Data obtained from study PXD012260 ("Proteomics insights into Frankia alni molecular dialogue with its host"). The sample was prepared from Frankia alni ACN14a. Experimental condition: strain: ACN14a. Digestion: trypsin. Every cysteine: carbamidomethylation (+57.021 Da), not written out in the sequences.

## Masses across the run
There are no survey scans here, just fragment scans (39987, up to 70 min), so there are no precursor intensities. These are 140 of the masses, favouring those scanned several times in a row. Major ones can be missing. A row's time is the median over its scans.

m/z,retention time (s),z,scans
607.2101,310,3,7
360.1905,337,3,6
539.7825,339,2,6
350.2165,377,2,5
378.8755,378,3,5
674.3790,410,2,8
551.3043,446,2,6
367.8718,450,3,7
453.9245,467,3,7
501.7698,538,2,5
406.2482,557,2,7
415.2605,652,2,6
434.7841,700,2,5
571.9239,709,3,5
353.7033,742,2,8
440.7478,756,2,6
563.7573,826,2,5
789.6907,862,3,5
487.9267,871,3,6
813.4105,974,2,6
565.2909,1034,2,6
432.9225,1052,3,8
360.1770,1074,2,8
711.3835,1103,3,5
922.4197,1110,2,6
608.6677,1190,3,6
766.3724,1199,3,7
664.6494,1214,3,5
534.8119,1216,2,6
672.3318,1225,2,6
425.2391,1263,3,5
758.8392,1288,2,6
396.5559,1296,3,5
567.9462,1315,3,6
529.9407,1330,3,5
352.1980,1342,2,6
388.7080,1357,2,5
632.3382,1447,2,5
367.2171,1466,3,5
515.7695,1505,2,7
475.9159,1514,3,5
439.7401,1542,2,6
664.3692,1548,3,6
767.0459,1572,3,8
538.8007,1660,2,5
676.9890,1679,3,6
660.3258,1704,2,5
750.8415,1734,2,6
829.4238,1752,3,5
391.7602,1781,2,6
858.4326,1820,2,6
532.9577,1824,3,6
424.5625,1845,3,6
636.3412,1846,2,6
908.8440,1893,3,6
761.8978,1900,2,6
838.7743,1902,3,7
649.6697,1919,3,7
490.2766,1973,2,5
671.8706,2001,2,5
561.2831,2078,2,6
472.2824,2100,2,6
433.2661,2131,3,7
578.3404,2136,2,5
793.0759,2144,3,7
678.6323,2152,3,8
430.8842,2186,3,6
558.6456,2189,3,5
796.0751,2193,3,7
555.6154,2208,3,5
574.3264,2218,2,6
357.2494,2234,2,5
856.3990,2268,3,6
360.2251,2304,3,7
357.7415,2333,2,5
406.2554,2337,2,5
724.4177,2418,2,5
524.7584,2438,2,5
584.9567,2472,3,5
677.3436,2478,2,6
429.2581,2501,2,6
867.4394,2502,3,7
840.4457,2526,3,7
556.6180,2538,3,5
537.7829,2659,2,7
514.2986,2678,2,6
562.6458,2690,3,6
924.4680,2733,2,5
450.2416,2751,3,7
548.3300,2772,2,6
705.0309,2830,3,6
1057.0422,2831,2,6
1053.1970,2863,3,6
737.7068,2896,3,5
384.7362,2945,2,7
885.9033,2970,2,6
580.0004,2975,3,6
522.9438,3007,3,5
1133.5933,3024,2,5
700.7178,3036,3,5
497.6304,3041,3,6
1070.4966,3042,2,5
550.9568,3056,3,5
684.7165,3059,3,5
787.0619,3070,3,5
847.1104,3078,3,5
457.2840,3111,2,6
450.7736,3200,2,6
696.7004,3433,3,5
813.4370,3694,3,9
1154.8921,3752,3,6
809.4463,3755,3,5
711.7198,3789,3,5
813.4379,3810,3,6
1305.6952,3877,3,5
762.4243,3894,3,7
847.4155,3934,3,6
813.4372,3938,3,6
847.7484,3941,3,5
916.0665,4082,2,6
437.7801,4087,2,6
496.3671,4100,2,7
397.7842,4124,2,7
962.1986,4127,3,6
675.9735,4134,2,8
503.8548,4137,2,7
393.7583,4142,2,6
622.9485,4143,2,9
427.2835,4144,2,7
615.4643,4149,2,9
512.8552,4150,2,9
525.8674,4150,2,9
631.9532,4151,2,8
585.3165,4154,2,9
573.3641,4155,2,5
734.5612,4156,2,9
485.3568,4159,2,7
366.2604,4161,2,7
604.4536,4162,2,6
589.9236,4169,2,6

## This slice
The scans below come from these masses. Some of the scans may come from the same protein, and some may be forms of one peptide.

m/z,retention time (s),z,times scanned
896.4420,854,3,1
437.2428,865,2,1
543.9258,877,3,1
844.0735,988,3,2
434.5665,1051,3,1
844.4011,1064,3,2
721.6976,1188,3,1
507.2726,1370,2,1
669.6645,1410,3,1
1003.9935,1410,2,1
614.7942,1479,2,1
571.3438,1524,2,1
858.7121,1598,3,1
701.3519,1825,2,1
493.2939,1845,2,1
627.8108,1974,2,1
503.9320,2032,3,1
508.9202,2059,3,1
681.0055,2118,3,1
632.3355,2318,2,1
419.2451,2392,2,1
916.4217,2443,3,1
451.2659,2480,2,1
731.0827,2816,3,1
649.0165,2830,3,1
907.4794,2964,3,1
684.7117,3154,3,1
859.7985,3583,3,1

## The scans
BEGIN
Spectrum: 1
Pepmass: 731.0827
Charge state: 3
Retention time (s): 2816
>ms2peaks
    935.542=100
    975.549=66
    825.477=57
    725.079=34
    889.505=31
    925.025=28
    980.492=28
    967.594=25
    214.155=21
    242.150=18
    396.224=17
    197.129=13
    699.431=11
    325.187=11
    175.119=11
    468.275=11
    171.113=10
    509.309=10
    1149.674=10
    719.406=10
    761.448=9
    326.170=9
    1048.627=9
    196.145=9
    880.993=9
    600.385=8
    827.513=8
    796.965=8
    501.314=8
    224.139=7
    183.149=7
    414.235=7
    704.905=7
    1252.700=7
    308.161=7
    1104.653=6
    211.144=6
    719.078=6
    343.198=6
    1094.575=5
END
Ions assigned: 175.119: y1 +R | 501.314: y5 | 600.385: y6 +V | 827.513: y9 +GAV | 1252.700: y13 | 704.905: y14++ +R | 761.448: y15++ +L | 796.965: y16++ +A | 825.477: y17++ +G | 889.505: y18++ +Q | 925.025: y19++ +A | 975.549: y20++ +T | 242.150: b2 +QL | 343.198: b3 +T | 414.235: b4 +A | 880.993: y18-NH3++ | 224.139: b2-H2O | 325.187: b3-H2O | 326.170: b3-NH3 | 396.224: b4-H2O | 214.155: a2 | 725.079: precursor-H2O+++ | 171.113: int. AV
Candidate: QLTAQGALRPEQAGAVVLAAAR
Estimated confidence: secure, 99%

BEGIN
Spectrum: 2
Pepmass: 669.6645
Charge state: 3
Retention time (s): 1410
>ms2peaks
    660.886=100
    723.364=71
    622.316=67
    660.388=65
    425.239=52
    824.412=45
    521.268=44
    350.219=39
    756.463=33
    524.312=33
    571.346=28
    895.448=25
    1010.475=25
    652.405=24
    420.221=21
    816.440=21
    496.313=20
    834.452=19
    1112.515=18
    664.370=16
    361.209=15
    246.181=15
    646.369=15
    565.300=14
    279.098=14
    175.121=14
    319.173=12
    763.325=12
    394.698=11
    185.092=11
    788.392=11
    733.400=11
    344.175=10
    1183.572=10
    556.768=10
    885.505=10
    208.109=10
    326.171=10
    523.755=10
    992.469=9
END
Ions assigned: 175.121: y1 +R | 319.173: y3 +GS | 420.221: y4 +T | 521.268: y5 +T | 622.316: y6 +T | 723.364: y7 +T | 824.412: y8 +T | 895.448: y9 +A | 1010.475: y10 +D | 350.219: b3 +LVH | 646.369: b7 | 733.400: b8 +S | 834.452: b9 +T | 556.768: b11++ +YD | 1183.572: b12 +A | 992.469: y10-H2O | 816.440: b9-H2O | 279.098: int. YD
Candidate: LVHPGAASTYDATTTTTGSR
Estimated confidence: secure, 99%

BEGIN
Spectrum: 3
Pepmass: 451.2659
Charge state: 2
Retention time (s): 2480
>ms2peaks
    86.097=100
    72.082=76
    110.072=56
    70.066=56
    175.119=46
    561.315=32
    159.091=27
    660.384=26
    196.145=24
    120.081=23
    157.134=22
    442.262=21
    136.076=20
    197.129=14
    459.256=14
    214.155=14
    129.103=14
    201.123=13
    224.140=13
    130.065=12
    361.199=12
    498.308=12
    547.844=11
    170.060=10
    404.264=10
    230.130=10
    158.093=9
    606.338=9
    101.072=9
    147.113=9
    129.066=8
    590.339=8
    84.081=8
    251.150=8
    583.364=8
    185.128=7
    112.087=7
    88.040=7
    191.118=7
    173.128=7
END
Ions assigned: 175.119: y1 +R | 361.199: y2 +W | 561.315: y4 +TV | 660.384: y5 +V | 442.262: b4 | 158.093: y1-NH3 | 224.140: b2-H2O | 101.072: a1 | 214.155: a2 | 173.128: int. VT-CO | 201.123: int. VT | 72.082: imm. V | 86.097: imm. L/I | 112.087: imm. R-NH3 | 159.091: imm. W
Candidate: QLVTVWR
Estimated confidence: secure, 99%

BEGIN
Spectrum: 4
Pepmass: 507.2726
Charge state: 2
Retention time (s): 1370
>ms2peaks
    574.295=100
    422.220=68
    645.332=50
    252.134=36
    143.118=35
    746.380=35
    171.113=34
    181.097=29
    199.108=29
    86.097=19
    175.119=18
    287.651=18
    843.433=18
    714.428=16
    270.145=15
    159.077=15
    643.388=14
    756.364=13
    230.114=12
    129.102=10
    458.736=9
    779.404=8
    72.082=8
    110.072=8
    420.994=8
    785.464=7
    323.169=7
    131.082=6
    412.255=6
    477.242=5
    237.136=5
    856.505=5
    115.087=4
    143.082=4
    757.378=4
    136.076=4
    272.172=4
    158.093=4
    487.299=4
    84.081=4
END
Ions assigned: 175.119: y1 +R | 477.242: y5 | 574.295: y6 +P | 287.651: y6++ | 645.332: y7 +A | 323.169: y7++ | 746.380: y8 +T | 843.433: y9 +P | 422.220: y9++ | 171.113: b2 +GL | 158.093: y1-NH3 | 143.118: a2 | 181.097: int. PT-H2O | 199.108: int. PT | 252.134: int. PTA-H2O | 270.145: int. PTA | 86.097: imm. L/I
Candidate: GLPTAPTSGGR
Estimated confidence: secure, 99%

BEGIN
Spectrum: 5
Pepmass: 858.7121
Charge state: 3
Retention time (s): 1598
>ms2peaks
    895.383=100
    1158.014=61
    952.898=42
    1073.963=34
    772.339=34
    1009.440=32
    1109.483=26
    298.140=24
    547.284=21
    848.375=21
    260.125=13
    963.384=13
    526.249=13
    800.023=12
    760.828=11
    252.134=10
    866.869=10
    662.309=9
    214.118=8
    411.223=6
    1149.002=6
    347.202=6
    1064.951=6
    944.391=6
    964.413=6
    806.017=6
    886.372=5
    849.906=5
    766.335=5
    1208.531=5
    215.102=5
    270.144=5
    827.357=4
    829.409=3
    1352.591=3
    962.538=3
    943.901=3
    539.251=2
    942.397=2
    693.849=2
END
Ions assigned: 347.202: y3 +ATR | 547.284: y5 +AE | 662.309: y6 +D | 848.375: y8 +GE | 760.828: y15++ | 866.869: y17++ +PD | 895.383: y18++ +G | 952.898: y19++ +D | 1009.440: y20++ +L | 1073.963: y21++ +E | 1109.483: y22++ +A | 1158.014: y23++ +P | 772.339: y23+++ | 1208.531: y24++ +T | 806.017: y24+++ | 260.125: b3 +SAT | 886.372: y18-H2O++ | 943.901: y19-H2O++ | 944.391: y19-NH3++ | 1064.951: y21-H2O++ | 1149.002: y23-H2O++ | 539.251: b6-H2O | 252.134: int. ATP-H2O | 270.144: int. ATP | 298.140: int. PAE | 411.223: int. PAEL | 526.249: int. PAELD
Candidate: SATPAELDGPDRAGTGDDGEDAEATR
Estimated confidence: secure, 99%

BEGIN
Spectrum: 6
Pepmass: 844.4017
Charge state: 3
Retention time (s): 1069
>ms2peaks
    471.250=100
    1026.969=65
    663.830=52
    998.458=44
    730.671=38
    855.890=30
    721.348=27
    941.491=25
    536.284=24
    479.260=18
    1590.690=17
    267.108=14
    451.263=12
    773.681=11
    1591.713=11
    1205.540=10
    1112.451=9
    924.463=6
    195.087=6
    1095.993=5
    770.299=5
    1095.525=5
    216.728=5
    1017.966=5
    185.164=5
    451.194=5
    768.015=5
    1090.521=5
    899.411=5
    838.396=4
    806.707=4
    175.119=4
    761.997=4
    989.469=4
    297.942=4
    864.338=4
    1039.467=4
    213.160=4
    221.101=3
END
Ions assigned: 175.119: y1 +R | 941.491: y8 | 471.250: y8++ | 663.830: y13++ | 721.348: y14++ +N[Deamidated] | 855.890: y17++ +PGD | 899.411: y18++ +S | 998.458: y20++ +PT | 1026.969: y21++ +G | 730.671: y22+++ +H | 773.681: y23+++ +E | 806.707: y24+++ +V | 213.160: b2 +IV | 479.260: b4 +EH | 536.284: b5 +G | 1090.521: b11 | 1205.540: b12 +N[Deamidated] | 1590.690: b17 | 924.463: y8-NH3 | 1017.966: y21-H2O++ | 185.164: a2 | 451.263: a4 | 838.396: precursor-H2O+++ | 195.087: int. HG | 267.108: int. EH
Candidate: IVEHGPTSPGDN[Deamidated]GAAADPNREQAAR
Estimated confidence: probable, 90%

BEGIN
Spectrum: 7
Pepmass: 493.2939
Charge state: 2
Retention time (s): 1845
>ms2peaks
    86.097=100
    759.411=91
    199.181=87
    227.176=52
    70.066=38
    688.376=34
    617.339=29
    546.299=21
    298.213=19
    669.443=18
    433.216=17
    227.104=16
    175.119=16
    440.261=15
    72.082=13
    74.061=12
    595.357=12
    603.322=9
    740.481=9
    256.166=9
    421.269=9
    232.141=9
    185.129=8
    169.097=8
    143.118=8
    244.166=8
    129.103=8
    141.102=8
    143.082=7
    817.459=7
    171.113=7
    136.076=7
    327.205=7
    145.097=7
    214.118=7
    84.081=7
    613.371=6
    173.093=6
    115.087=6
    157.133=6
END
Ions assigned: 175.119: y1 +R | 232.141: y2 +G | 433.216: y4 +NS | 546.299: y5 +I | 617.339: y6 +A | 688.376: y7 +A | 759.411: y8 +A | 227.176: b2 +LL | 298.213: b3 +A | 199.181: a2 | 115.087: int. AA-CO | 143.082: int. AA | 157.133: int. LA-CO | 185.129: int. LA | 214.118: int. AAA | 256.166: int. LAA | 327.205: int. LAAA | 86.097: imm. L/I
Candidate: LLAAAINSGR
Estimated confidence: secure, 99%

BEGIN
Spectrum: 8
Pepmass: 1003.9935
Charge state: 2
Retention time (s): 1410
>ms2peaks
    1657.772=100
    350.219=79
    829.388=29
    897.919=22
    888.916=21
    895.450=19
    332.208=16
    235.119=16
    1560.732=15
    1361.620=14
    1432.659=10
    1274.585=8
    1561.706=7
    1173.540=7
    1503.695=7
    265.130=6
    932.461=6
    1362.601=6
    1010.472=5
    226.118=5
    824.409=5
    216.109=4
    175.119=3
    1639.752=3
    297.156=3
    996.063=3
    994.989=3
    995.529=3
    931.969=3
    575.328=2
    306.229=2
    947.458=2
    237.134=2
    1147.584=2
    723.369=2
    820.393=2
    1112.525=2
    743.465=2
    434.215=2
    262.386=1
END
The same neutral mass as scan 2, at another charge and at about the same time. The peaks in common include that scan's b3, y1, y7, y8, y9 and y10.
Ions assigned: 175.119: y1 +R | 723.369: y7 | 824.409: y8 +T | 895.450: y9 +A | 1010.472: y10 +D | 1173.540: y11 +Y | 1274.585: y12 +T | 1361.620: y13 +S | 1432.659: y14 +A | 1503.695: y15 +A | 1560.732: y16 +G | 1657.772: y17 +P | 829.388: y17++ | 897.919: y18++ +H | 947.458: y19++ +V | 350.219: b3 +LVH | 575.328: b6 +PGA | 1639.752: y17-H2O | 820.393: y17-H2O++ | 888.916: y18-H2O++ | 332.208: b3-H2O | 994.989: precursor-H2O++ | 226.118: int. PGA | 235.119: int. HP | 237.134: int. VH | 297.156: int. PGAA
Candidate: LVHPGAASTYDATTTTTGSR
Estimated confidence: secure, 99%

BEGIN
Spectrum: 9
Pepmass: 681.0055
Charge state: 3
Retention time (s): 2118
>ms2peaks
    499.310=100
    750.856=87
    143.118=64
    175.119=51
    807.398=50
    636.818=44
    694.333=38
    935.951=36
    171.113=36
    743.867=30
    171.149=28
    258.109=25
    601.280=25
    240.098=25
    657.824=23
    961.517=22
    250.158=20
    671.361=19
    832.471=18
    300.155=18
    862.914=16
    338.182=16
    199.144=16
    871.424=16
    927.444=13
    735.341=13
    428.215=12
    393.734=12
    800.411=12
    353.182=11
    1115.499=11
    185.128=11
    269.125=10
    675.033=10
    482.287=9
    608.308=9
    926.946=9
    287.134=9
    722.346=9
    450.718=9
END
Ions assigned: 175.119: y1 +R | 499.310: y4 +PAR | 250.158: y4++ | 671.361: y6 +GD | 450.718: y9++ +GGD | 601.280: y12++ +TAE | 657.824: y13++ +L | 722.346: y14++ +E | 750.856: y15++ +G | 807.398: y16++ +L | 871.424: y17++ +Q | 935.951: y18++ +E | 171.113: b2 +AV | 300.155: b3 +E | 428.215: b4 +Q | 482.287: y4-NH3 | 862.914: y17-NH3++ | 926.946: y18-H2O++ | 927.444: y18-NH3++ | 143.118: a2 | 240.098: int. EQ-H2O | 258.109: int. EQ
Candidate: AVEQLGELTAEGGDGDPARR
Estimated confidence: secure, 99%

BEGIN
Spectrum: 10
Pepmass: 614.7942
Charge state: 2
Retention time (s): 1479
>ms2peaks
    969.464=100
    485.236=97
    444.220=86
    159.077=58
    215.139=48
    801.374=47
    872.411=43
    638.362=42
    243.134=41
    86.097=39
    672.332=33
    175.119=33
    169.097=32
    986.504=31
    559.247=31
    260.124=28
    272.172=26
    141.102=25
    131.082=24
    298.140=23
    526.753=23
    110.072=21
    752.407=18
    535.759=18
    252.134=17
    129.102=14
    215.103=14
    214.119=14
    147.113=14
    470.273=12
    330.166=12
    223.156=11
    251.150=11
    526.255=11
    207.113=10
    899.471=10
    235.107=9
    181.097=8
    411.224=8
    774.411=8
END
Compared with scan 5, the neutral mass is about 1345.54 Da lighter. Shared peaks include that scan's b3. Shifted by that mass, divided by the ion's charge: scan 5's y23++ to 485.236 (y9++ here), y24++ to 535.759 (y10++ here).
Ions assigned: 175.119: y1 +R | 444.220: y4 +GPD | 559.247: y5 +D | 672.332: y6 +L | 801.374: y7 +E | 872.411: y8 +A | 969.464: y9 +P | 485.236: y9++ | 535.759: y10++ +T | 159.077: b2 +SA | 260.124: b3 +T | 526.753: y10-H2O++ | 131.082: a2 | 141.102: int. PA-CO | 169.097: int. PA | 215.139: int. EL-CO | 243.134: int. EL | 298.140: int. PAE | 411.224: int. PAEL | 526.255: int. PAELD | 86.097: imm. L/I
Candidate: SATPAELDGPDR
Estimated confidence: secure, 99%

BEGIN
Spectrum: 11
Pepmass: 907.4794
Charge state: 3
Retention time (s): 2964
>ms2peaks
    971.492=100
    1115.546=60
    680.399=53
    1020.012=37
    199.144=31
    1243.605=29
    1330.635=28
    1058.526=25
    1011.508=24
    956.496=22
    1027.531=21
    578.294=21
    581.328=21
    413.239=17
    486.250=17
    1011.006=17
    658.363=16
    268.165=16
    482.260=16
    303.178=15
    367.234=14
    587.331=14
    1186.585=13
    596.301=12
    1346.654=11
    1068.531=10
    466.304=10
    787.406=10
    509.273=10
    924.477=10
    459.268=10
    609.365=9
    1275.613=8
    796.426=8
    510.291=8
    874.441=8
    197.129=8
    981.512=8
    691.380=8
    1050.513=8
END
Ions assigned: 303.178: y3 +GAR | 459.268: y5 +GV | 587.331: y7 +GA | 658.363: y8 +A | 787.406: y9 +E | 874.441: y10 +S | 971.492: y11 +P | 486.250: y11++ | 1058.526: y12 +S | 1115.546: y13 +G | 1186.585: y14 +A | 1243.605: y15 +G | 1330.635: y16 +S | 1020.012: y24++ | 199.144: b2 +VV | 413.239: b4 +VD | 510.291: b5 +P | 609.365: b6 +V | 680.399: b7 +A | 1011.006: y24-H2O++ | 1011.508: y24-NH3++ | 197.129: int. PV | 268.165: int. PVA | 509.273: int. PPAGSV
Candidate: VVVDPVAPPAGSVSLSGAGSPSEAGAGVGAR at M+2
Estimated confidence: secure, 99%

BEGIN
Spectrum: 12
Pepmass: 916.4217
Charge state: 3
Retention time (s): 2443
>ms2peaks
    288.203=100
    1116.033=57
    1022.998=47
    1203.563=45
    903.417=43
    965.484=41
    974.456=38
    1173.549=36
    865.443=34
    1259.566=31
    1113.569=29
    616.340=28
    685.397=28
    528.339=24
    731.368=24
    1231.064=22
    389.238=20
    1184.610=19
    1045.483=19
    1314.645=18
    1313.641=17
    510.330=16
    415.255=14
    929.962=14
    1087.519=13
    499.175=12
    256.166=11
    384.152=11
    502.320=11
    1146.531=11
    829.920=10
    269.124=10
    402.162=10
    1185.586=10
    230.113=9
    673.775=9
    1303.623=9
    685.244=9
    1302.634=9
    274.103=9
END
Ions assigned: 288.203: y2 +LR | 616.340: y6 | 731.368: y7 +D | 903.417: y9 +GD | 974.456: y10 +A | 1045.483: y11 +A | 1146.531: y12 +T | 1203.563: y13 +G | 1302.634: y14 +V | 829.920: y17++ +TRV | 865.443: y18++ +A | 929.962: y19++ +E | 965.484: y20++ +A | 1022.998: y21++ +D | 1087.519: y22++ +E | 1116.033: y23++ +G | 1173.549: y24++ +D | 1231.064: y25++ +D | 1259.566: y26++ +G | 230.113: b3 +AGT | 402.162: b5 +GD | 673.775: b14++ | 269.124: b4-H2O | 384.152: b5-H2O | 499.175: b6-H2O | 685.244: b8-H2O | 274.103: int. TGD
Candidate: AGTGDDGEDAEATRVVGTAAGDDAAADLR
Estimated confidence: probable, 90%
Further peaks fit a co-eluting peptide: AALYVEAGGEGQPGLATAR (2+, m/z 915.97): 256.166: b3 | 685.397: y7 | 1113.569: y12 | 1313.641: y14

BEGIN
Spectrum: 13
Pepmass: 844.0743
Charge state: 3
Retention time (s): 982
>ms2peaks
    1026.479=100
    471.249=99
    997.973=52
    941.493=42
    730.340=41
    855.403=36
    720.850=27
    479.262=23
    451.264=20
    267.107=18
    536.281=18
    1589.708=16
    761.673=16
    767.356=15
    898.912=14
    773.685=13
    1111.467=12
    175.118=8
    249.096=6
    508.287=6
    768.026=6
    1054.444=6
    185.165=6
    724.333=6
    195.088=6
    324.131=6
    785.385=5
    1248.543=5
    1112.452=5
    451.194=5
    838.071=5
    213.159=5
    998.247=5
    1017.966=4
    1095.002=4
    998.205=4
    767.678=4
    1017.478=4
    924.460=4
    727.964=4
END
Compared with scan 6, the neutral mass is about 0.98 Da lighter. The peaks in common include that scan's b2, b4, b5, y1, y8 and y8++. Moved by the same mass, divided by the ion's charge: that scan's b17 to 1589.708, y14++ to 720.850, y17++ to 855.403, y18++ to 898.912, y20++ to 997.973.
Ions assigned: 175.118: y1 +R | 941.493: y8 | 471.249: y8++ | 720.850: y14++ | 855.403: y17++ +PGD | 898.912: y18++ +S | 997.973: y20++ +PT | 1026.479: y21++ +G | 1095.002: y22++ +H | 730.340: y22+++ | 213.159: b2 +IV | 479.262: b4 +EH | 536.281: b5 +G | 1589.708: b17 | 924.460: y8-NH3 | 1017.478: y21-H2O++ | 1017.966: y21-NH3++ | 185.165: a2 | 451.264: a4 | 508.287: a5 | 838.071: precursor-H2O+++ | 195.088: int. HG | 249.096: int. EH-H2O | 267.107: int. EH | 324.131: int. EHG
Candidate: IVEHGPTSPGDNGAAADPNREQAAR
Estimated confidence: probable, 90%

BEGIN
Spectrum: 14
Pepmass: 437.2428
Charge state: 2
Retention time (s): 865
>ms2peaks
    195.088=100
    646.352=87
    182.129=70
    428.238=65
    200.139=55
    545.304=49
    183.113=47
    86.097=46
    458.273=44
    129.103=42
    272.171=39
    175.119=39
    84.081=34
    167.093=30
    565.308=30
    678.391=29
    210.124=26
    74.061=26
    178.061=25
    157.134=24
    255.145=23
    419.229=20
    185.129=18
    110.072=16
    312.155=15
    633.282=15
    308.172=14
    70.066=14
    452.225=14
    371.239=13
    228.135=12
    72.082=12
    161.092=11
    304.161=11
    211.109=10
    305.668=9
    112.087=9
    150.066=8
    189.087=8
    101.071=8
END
Ions assigned: 175.119: y1 +R | 272.171: y2 +P | 371.239: y3 +V | 458.273: y4 +S | 545.304: y5 +S | 646.352: y6 +T | 228.135: b2 +QV | 255.145: y2-NH3 | 210.124: b2-H2O | 211.109: b2-NH3 | 312.155: b3-NH3 | 101.071: a1 | 200.139: a2 | 428.238: precursor-H2O++ | 161.092: int. TS-CO | 189.087: int. TS | 70.066: imm. P | 72.082: imm. V | 74.061: imm. T | 112.087: imm. R-NH3
Candidate: QVTSSVPR
Estimated confidence: secure, 99%

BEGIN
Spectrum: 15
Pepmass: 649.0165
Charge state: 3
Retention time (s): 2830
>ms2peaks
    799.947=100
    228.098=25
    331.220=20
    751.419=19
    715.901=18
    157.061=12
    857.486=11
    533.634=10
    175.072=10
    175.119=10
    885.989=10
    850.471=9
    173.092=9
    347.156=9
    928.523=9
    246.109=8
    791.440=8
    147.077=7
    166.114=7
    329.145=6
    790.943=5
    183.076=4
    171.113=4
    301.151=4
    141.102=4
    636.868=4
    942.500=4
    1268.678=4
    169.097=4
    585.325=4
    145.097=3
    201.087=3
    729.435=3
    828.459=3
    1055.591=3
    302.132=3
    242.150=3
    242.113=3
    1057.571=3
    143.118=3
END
Ions assigned: 175.119: y1 +R | 331.220: y2 +R | 166.114: y2++ | 636.868: y11++ | 715.901: y13++ +GT | 751.419: y14++ +A | 799.947: y15++ +P | 850.471: y16++ +T | 885.989: y17++ +A | 175.072: b2 +SS | 246.109: b3 +A | 347.156: b4 +T | 942.500: y8-NH3 | 1055.591: y9-NH3 | 790.943: y15-H2O++ | 791.440: y15-NH3++ | 157.061: b2-H2O | 228.098: b3-H2O | 329.145: b4-H2O | 147.077: a2 | 141.102: int. PA-CO | 145.097: int. AT-CO | 169.097: int. PA | 173.092: int. AT | 183.076: int. AE-H2O | 201.087: int. AE
Candidate: SSATPAGTTVLAETVLDRR
Estimated confidence: secure, 99%
Further peaks fit a co-eluting peptide: GLAEAGADVVLGAR (2+, m/z 649.86): 171.113: b2 | 242.150: b3 | 857.486: y9 | 928.523: y10 | 1057.571: y11

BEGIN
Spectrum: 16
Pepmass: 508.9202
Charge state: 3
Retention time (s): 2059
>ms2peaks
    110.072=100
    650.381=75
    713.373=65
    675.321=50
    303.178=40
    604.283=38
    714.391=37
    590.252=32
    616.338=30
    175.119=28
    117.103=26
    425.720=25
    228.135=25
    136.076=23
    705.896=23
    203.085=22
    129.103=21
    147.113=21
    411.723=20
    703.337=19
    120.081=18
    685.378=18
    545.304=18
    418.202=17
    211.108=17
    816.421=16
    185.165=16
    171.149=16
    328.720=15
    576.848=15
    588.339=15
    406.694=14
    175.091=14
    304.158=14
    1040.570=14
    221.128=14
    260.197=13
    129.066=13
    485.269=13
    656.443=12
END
Ions assigned: 175.119: y1 +R | 303.178: y3 +AG | 418.202: y4 +D | 604.283: y5 +W | 675.321: y6 +A | 406.694: y7++ +H | 713.373: b6 | 425.720: b7++ +H | 685.378: a6 | 110.072: imm. H
Candidate: WRDALAHAWDAGR
Estimated confidence: secure, 99%

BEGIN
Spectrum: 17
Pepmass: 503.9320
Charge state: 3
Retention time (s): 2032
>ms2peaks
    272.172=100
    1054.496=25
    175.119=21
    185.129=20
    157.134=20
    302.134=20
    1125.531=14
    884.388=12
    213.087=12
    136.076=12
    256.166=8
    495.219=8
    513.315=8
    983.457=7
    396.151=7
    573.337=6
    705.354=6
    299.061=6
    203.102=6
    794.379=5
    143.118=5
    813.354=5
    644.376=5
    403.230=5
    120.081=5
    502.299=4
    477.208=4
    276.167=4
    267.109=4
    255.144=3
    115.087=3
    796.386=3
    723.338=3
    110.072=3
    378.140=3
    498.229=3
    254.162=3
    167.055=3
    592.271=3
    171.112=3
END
Ions assigned: 175.119: y1 +R | 272.172: y2 +P | 185.129: b2 +LA | 256.166: b3 +A | 254.162: y2-H2O | 255.144: y2-NH3 | 157.134: a2 | 143.118: int. AV-CO | 171.112: int. AV | 213.087: int. PD | 498.229: int. ERPD
Candidate: LAAVAWEERPDPR
Estimated confidence: probable, 90%

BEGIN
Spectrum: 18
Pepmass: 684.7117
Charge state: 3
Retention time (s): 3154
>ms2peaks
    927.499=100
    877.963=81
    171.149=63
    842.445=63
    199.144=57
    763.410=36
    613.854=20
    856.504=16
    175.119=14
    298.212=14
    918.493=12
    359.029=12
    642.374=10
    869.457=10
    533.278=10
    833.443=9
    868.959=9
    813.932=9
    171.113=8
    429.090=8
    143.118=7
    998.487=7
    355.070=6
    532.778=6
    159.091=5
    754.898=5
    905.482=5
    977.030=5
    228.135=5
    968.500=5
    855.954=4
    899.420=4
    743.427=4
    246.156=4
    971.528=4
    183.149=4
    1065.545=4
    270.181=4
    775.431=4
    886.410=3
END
Ions assigned: 175.119: y1 +R | 246.156: y2 +A | 642.374: y5 +PLW | 743.427: y6 +T | 856.504: y7 +L | 971.528: y8 +D | 613.854: y10++ +RV | 763.410: y13++ +PSD | 813.932: y14++ +T | 842.445: y15++ +G | 877.963: y16++ +A | 927.499: y17++ +V | 977.030: y18++ +V | 199.144: b2 +VV | 298.212: b3 +V | 754.898: y13-NH3++ | 833.443: y15-H2O++ | 868.959: y16-H2O++ | 869.457: y16-NH3++ | 918.493: y17-H2O++ | 171.149: a2 | 143.118: int. VA-CO | 171.113: int. VA | 228.135: int. VAG | 270.181: int. VVA | 159.091: imm. W
Candidate: VVVAGTPSDRVDLTPLWAR
Estimated confidence: secure, 99%

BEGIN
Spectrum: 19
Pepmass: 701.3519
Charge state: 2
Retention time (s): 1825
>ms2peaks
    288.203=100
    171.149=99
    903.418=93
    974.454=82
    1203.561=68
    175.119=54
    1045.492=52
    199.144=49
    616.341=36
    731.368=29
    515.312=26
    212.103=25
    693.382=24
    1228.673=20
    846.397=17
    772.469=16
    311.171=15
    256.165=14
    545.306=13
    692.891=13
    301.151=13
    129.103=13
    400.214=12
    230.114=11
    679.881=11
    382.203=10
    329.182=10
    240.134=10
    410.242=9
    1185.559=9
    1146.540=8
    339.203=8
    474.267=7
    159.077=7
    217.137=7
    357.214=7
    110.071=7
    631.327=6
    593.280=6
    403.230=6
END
Relative to scan 12, the neutral mass is about 1345.55 Da lighter. The peaks in common include scan 12's y2, y6, y7, y9, y10, y11, y12 and y13.
Ions assigned: 175.119: y1 +R | 288.203: y2 +L | 403.230: y3 +D | 474.267: y4 +A | 545.306: y5 +A | 616.341: y6 +A | 731.368: y7 +D | 846.397: y8 +D | 903.418: y9 +G | 974.454: y10 +A | 1045.492: y11 +A | 1146.540: y12 +T | 1203.561: y13 +G | 199.144: b2 +VV | 256.165: b3 +G | 357.214: b4 +T | 1185.559: y13-H2O | 593.280: y13-H2O++ | 339.203: b4-H2O | 410.242: b5-H2O | 171.149: a2 | 159.077: int. GT | 212.103: int. GTA-H2O | 230.114: int. GTA | 301.151: int. GTAA | 329.182: int. VGTA
Candidate: VVGTAAGDDAAADLR
Estimated confidence: secure, 99%

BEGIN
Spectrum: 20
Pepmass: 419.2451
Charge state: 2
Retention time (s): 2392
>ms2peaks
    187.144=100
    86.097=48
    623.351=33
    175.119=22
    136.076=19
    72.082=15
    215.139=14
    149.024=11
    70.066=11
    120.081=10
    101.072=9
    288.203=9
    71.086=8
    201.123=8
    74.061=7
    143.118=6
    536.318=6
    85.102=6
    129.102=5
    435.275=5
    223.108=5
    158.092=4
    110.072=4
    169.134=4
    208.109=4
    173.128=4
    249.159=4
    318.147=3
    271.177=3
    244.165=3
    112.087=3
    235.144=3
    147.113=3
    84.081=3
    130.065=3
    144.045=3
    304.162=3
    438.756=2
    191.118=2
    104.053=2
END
Ions assigned: 175.119: y1 +R | 288.203: y2 +L | 435.275: y3 +F | 536.318: y4 +T | 623.351: y5 +S | 215.139: b2 +TL | 158.092: y1-NH3 | 271.177: y2-NH3 | 74.061: a1 | 187.144: a2 | 173.128: int. LS-CO | 201.123: int. LS | 86.097: imm. L/I | 112.087: imm. R-NH3 | 120.081: imm. F
Candidate: TLSTFLR
Estimated confidence: secure, 99%

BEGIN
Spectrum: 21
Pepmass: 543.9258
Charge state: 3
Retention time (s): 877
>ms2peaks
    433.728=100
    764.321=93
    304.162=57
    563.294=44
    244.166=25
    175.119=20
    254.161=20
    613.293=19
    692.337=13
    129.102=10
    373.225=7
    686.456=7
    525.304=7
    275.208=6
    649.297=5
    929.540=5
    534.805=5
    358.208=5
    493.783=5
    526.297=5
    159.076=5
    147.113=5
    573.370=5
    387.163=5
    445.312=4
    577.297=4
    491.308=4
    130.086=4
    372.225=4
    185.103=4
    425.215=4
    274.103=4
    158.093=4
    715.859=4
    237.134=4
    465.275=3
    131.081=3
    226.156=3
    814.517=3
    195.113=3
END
Ions assigned: 175.119: y1 +R | 304.162: y2 +E | 613.293: y5 +PPD | 433.728: y7++ +PR | 649.297: b5 | 764.321: b6 +D | 158.093: y1-NH3 | 425.215: y7-NH3++ | 195.113: int. PP | 254.161: int. PR | 387.163: int. DRD | 563.294: int. PRPPD | 692.337: int. PRPPDE
Candidate: YVDRDDPRPPDER
Estimated confidence: probable, 90%

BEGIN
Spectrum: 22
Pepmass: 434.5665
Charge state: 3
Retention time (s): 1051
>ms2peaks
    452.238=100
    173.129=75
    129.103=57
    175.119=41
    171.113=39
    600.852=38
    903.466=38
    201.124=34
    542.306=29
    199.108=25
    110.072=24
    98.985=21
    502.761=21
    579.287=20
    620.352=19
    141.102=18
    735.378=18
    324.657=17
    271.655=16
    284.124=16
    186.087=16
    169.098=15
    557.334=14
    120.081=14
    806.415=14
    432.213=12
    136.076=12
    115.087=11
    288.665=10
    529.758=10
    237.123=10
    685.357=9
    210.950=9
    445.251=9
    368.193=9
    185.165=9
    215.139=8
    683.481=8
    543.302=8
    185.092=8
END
Ions assigned: 175.119: y1 +R | 620.352: y5 | 735.378: y6 +D | 368.193: y6++ | 806.415: y7 +A | 903.466: y8 +P | 452.238: y8++ | 502.761: y9++ +T | 201.124: b2 +IS | 173.129: a2 | 141.102: int. PA-CO | 169.098: int. PA | 171.113: int. PT-CO | 185.092: int. SP | 199.108: int. PT | 284.124: int. PAD | 136.076: imm. Y
Candidate: ISPTPADGKPYR
Estimated confidence: secure, 99%

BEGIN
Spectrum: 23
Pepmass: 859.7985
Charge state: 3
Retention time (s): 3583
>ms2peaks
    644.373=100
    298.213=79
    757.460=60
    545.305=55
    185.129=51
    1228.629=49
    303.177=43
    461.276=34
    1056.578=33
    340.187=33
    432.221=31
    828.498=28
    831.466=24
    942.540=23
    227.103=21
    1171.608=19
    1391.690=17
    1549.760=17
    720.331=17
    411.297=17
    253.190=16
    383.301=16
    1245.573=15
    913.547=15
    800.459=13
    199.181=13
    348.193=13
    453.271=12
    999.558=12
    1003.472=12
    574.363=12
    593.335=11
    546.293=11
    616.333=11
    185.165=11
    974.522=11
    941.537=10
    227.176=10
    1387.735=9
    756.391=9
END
Ions assigned: no ion series assigned
Candidate: none found

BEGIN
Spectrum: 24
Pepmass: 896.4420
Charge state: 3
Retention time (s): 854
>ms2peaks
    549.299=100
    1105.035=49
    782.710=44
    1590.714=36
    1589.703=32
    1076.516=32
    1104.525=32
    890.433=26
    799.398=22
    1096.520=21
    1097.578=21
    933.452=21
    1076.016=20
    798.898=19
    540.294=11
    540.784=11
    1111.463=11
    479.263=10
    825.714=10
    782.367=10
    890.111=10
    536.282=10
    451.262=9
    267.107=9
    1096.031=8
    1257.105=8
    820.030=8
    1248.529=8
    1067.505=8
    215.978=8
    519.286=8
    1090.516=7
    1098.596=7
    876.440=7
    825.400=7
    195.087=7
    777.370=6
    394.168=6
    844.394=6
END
Ions assigned: 1097.578: y9 | 549.299: y9++ | 798.898: y15++ | 933.452: y18++ +PGD | 1076.016: y21++ +PTS | 1104.525: y22++ +G | 479.263: b4 | 536.282: b5 +G | 1090.516: b11 | 1589.703: b17 | 540.294: y9-H2O++ | 540.784: y9-NH3++ | 1067.505: y21-NH3++ | 890.111: precursor-H2O+++ | 890.433: precursor-NH3+++ | 195.087: int. HG | 267.107: int. EH | 799.398: y15++ iso1 | 1076.516: y21++ iso1 | 1105.035: y22++ iso1 | 1590.714: b17 iso1
Candidate: IVEHGPTSPGDNGAAADPNREQAARR at M+1
Estimated confidence: uncertain, 60%

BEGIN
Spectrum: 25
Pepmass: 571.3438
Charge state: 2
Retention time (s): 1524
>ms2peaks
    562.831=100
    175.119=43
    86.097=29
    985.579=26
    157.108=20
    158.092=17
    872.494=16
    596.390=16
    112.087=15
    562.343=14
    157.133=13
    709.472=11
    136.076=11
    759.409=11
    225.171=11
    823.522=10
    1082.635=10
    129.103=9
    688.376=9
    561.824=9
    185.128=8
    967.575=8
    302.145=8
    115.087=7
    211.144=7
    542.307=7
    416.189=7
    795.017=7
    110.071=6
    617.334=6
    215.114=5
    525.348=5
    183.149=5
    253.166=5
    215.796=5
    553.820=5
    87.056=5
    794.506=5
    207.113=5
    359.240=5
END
Compared with scan 7, the neutral mass is about 156.10 Da heavier. Recurring here: scan 7's y1, y6, y7 and y8.
Ions assigned: 175.119: y1 +R | 617.334: y6 | 688.376: y7 +A | 759.409: y8 +A | 872.494: y9 +L | 985.579: y10 +L | 525.348: b5 | 596.390: b6 +A | 709.472: b7 +I | 823.522: b8 +N | 967.575: b10 +SG | 157.108: y1-H2O | 158.092: y1-NH3 | 215.114: y2-NH3 | 302.145: y3-NH3 | 416.189: y4-NH3 | 253.166: b2-NH3 | 562.343: precursor-H2O++ | 562.831: precursor-NH3++ | 157.133: int. LA-CO | 185.128: int. LA | 86.097: imm. L/I | 87.056: imm. N | 112.087: imm. R-NH3
Candidate: RLLAAAINSGR
Estimated confidence: secure, 99%

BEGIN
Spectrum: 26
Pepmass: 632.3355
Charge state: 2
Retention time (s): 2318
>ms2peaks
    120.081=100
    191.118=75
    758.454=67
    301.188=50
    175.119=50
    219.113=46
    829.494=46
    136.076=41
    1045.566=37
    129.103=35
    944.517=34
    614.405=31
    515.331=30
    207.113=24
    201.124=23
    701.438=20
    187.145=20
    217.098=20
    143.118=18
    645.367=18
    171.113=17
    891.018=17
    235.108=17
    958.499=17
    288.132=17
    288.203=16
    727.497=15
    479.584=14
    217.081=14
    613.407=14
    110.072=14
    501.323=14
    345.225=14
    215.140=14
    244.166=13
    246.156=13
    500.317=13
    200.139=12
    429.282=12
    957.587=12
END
Ions assigned: 175.119: y1 +R | 246.156: y2 +A | 345.225: y3 +V | 515.331: y5 +AV | 614.405: y6 +V | 701.438: y7 +S | 758.454: y8 +G | 829.494: y9 +A | 944.517: y10 +D | 1045.566: y11 +T | 219.113: b2 +AF | 191.118: a2 | 143.118: int. VA-CO | 171.113: int. VA | 217.081: int. TD | 120.081: imm. F
Candidate: AFTDAGSVAVVAR
Estimated confidence: secure, 99%

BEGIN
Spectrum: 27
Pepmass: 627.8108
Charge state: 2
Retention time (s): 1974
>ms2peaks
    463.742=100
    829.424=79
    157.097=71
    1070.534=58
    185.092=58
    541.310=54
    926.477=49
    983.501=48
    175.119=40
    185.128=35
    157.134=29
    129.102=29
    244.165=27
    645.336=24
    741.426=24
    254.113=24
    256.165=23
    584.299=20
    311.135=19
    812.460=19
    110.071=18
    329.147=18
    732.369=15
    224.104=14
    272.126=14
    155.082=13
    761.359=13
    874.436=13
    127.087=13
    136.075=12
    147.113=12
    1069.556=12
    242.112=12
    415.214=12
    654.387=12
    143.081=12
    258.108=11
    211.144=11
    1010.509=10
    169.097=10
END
Ions assigned: 175.119: y1 +R | 645.336: y5 | 732.369: y6 +S | 829.424: y7 +P | 415.214: y7++ | 926.477: y8 +P | 463.742: y8++ | 983.501: y9 +G | 1070.534: y10 +S | 584.299: y11++ +P | 185.092: b2 +SP | 272.126: b3 +S | 329.147: b4 +G | 254.113: b3-H2O | 311.135: b4-H2O | 157.097: a2 | 127.087: int. GP-CO | 155.082: int. GP | 224.104: int. PSG-H2O | 242.112: int. PSG
Candidate: SPSGPPSPELMR
Estimated confidence: secure, 99%
Further peaks fit a co-eluting peptide: ALAADASLPPATR (2+, m/z 627.35): 185.128: b2 | 256.165: b3 | 541.310: y5 | 741.426: y7 | 812.460: y8

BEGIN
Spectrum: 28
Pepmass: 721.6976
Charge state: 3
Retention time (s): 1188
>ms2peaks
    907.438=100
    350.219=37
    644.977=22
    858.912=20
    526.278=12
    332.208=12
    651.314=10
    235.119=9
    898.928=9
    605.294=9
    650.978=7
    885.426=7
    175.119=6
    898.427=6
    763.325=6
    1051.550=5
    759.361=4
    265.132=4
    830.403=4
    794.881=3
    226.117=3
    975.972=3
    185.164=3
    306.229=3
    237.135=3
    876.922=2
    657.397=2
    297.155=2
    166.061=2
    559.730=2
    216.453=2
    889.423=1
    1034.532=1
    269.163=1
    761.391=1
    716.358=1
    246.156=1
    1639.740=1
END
Against scan 8, the neutral mass is about 156.10 Da heavier. The peaks in common include scan 8's b3 and y1. Moved by the same mass, divided by the ion's charge: scan 8's y9 to 1051.550 (y10 here), y17++ to 907.438 (y18++ here), y18++ to 975.972 (y19++ here).
Ions assigned: 175.119: y1 +R | 1051.550: y10 | 526.278: y10++ | 759.361: y14++ | 794.881: y15++ +A | 830.403: y16++ +A | 858.912: y17++ +G | 907.438: y18++ +P | 605.294: y18+++ | 975.972: y19++ +H | 650.978: y19+++ | 350.219: b3 +LVH | 761.391: y7-NH3 | 1034.532: y10-NH3 | 898.427: y18-H2O++ | 898.928: y18-NH3++ | 332.208: b3-H2O | 185.164: a2 | 226.117: int. PGA | 235.119: int. HP | 237.135: int. VH | 297.155: int. PGAA | 651.314: y19+++ iso1
Candidate: LVHPGAASTYDATTTTTGSRR
Estimated confidence: probable, 90%

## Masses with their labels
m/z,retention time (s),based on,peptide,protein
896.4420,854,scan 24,IVEHGPTSPGDNGAAADPNREQAARR at M+1 (uncertain),"non-specific serine/threonine protein kinase (Q0RAQ0), if the peptide is right"
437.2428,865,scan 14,QVTSSVPR,non-specific serine/threonine protein kinase (Q0RAQ0)
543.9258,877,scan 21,YVDRDDPRPPDER,"Alcohol dehydrogenase, zinc-dependent (Q0RJB1)"
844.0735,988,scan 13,IVEHGPTSPGDNGAAADPNREQAAR,non-specific serine/threonine protein kinase (Q0RAQ0)
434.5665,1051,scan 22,ISPTPADGKPYR,non-specific serine/threonine protein kinase (Q0RAQ0)
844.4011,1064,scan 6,IVEHGPTSPGDN[Deamidated]GAAADPNREQAAR,non-specific serine/threonine protein kinase (Q0RAQ0)
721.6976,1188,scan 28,LVHPGAASTYDATTTTTGSRR,non-specific serine/threonine protein kinase (Q0RAQ0)
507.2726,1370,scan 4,GLPTAPTSGGR,non-specific serine/threonine protein kinase (Q0RAQ0)
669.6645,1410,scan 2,LVHPGAASTYDATTTTTGSR,non-specific serine/threonine protein kinase (Q0RAQ0)
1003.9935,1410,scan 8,LVHPGAASTYDATTTTTGSR,non-specific serine/threonine protein kinase (Q0RAQ0)
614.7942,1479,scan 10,SATPAELDGPDR,non-specific serine/threonine protein kinase (Q0RAQ0)
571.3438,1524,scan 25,RLLAAAINSGR,non-specific serine/threonine protein kinase (Q0RAQ0)
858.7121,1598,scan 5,SATPAELDGPDRAGTGDDGEDAEATR,non-specific serine/threonine protein kinase (Q0RAQ0)
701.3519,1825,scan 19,VVGTAAGDDAAADLR,non-specific serine/threonine protein kinase (Q0RAQ0)
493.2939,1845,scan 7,LLAAAINSGR,non-specific serine/threonine protein kinase (Q0RAQ0)
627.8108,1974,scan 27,SPSGPPSPELMR,Uncharacterized protein (Q0RBT5)
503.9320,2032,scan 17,LAAVAWEERPDPR,Uncharacterized protein (Q0RBT5)
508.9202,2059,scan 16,WRDALAHAWDAGR,"Alcohol dehydrogenase, zinc-dependent (Q0RJB1)"
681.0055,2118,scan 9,AVEQLGELTAEGGDGDPARR,Uncharacterized protein (Q0RBT5)
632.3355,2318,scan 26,AFTDAGSVAVVAR,"Alcohol dehydrogenase, zinc-dependent (Q0RJB1)"
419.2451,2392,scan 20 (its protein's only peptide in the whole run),TLSTFLR,Type II secretion system protein GspF domain-containing protein (Q0RR42) (rests on one peptide)
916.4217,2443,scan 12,AGTGDDGEDAEATRVVGTAAGDDAAADLR,non-specific serine/threonine protein kinase (Q0RAQ0)
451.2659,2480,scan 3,QLVTVWR,Uncharacterized protein (Q0RBT5)
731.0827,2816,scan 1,QLTAQGALRPEQAGAVVLAAAR,non-specific serine/threonine protein kinase (Q0RAQ0)
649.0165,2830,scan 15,SSATPAGTTVLAETVLDRR,non-specific serine/threonine protein kinase (Q0RAQ0)
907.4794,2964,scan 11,VVVDPVAPPAGSVSLSGAGSPSEAGAGVGAR at M+2,"Alcohol dehydrogenase, zinc-dependent (Q0RJB1)"
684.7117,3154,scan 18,VVVAGTPSDRVDLTPLWAR,"Alcohol dehydrogenase, zinc-dependent (Q0RJB1)"
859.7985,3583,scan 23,no label,-

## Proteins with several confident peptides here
- Scans 1, 2, 4, 5, 6, 7, 8, 10, 12, 13, 14, 15, 19, 22, 25 and 28: 14 peptides of non-specific serine/threonine protein kinase (FRAAL6867, Q0RAQ0). These scans cover residues 31-49, 80-136, 152-173, 218-258, 279-289, 295-302 and 652-663 of its 673 residues. Scan 24 may belong here too.
- Scans 3, 9, 17 and 27: 4 peptides of Uncharacterized protein (FRAAL6476, Q0RBT5). These scans cover residues 41-47, 88-99, 108-120 and 128-147 of its 209 residues.
- Scans 11, 16, 18, 21 and 26: 5 peptides of Alcohol dehydrogenase, zinc-dependent (FRAAL3758, Q0RJB1). These scans cover residues 35-47, 110-140, 216-228, 302-320 and 365-377 of its 391 residues.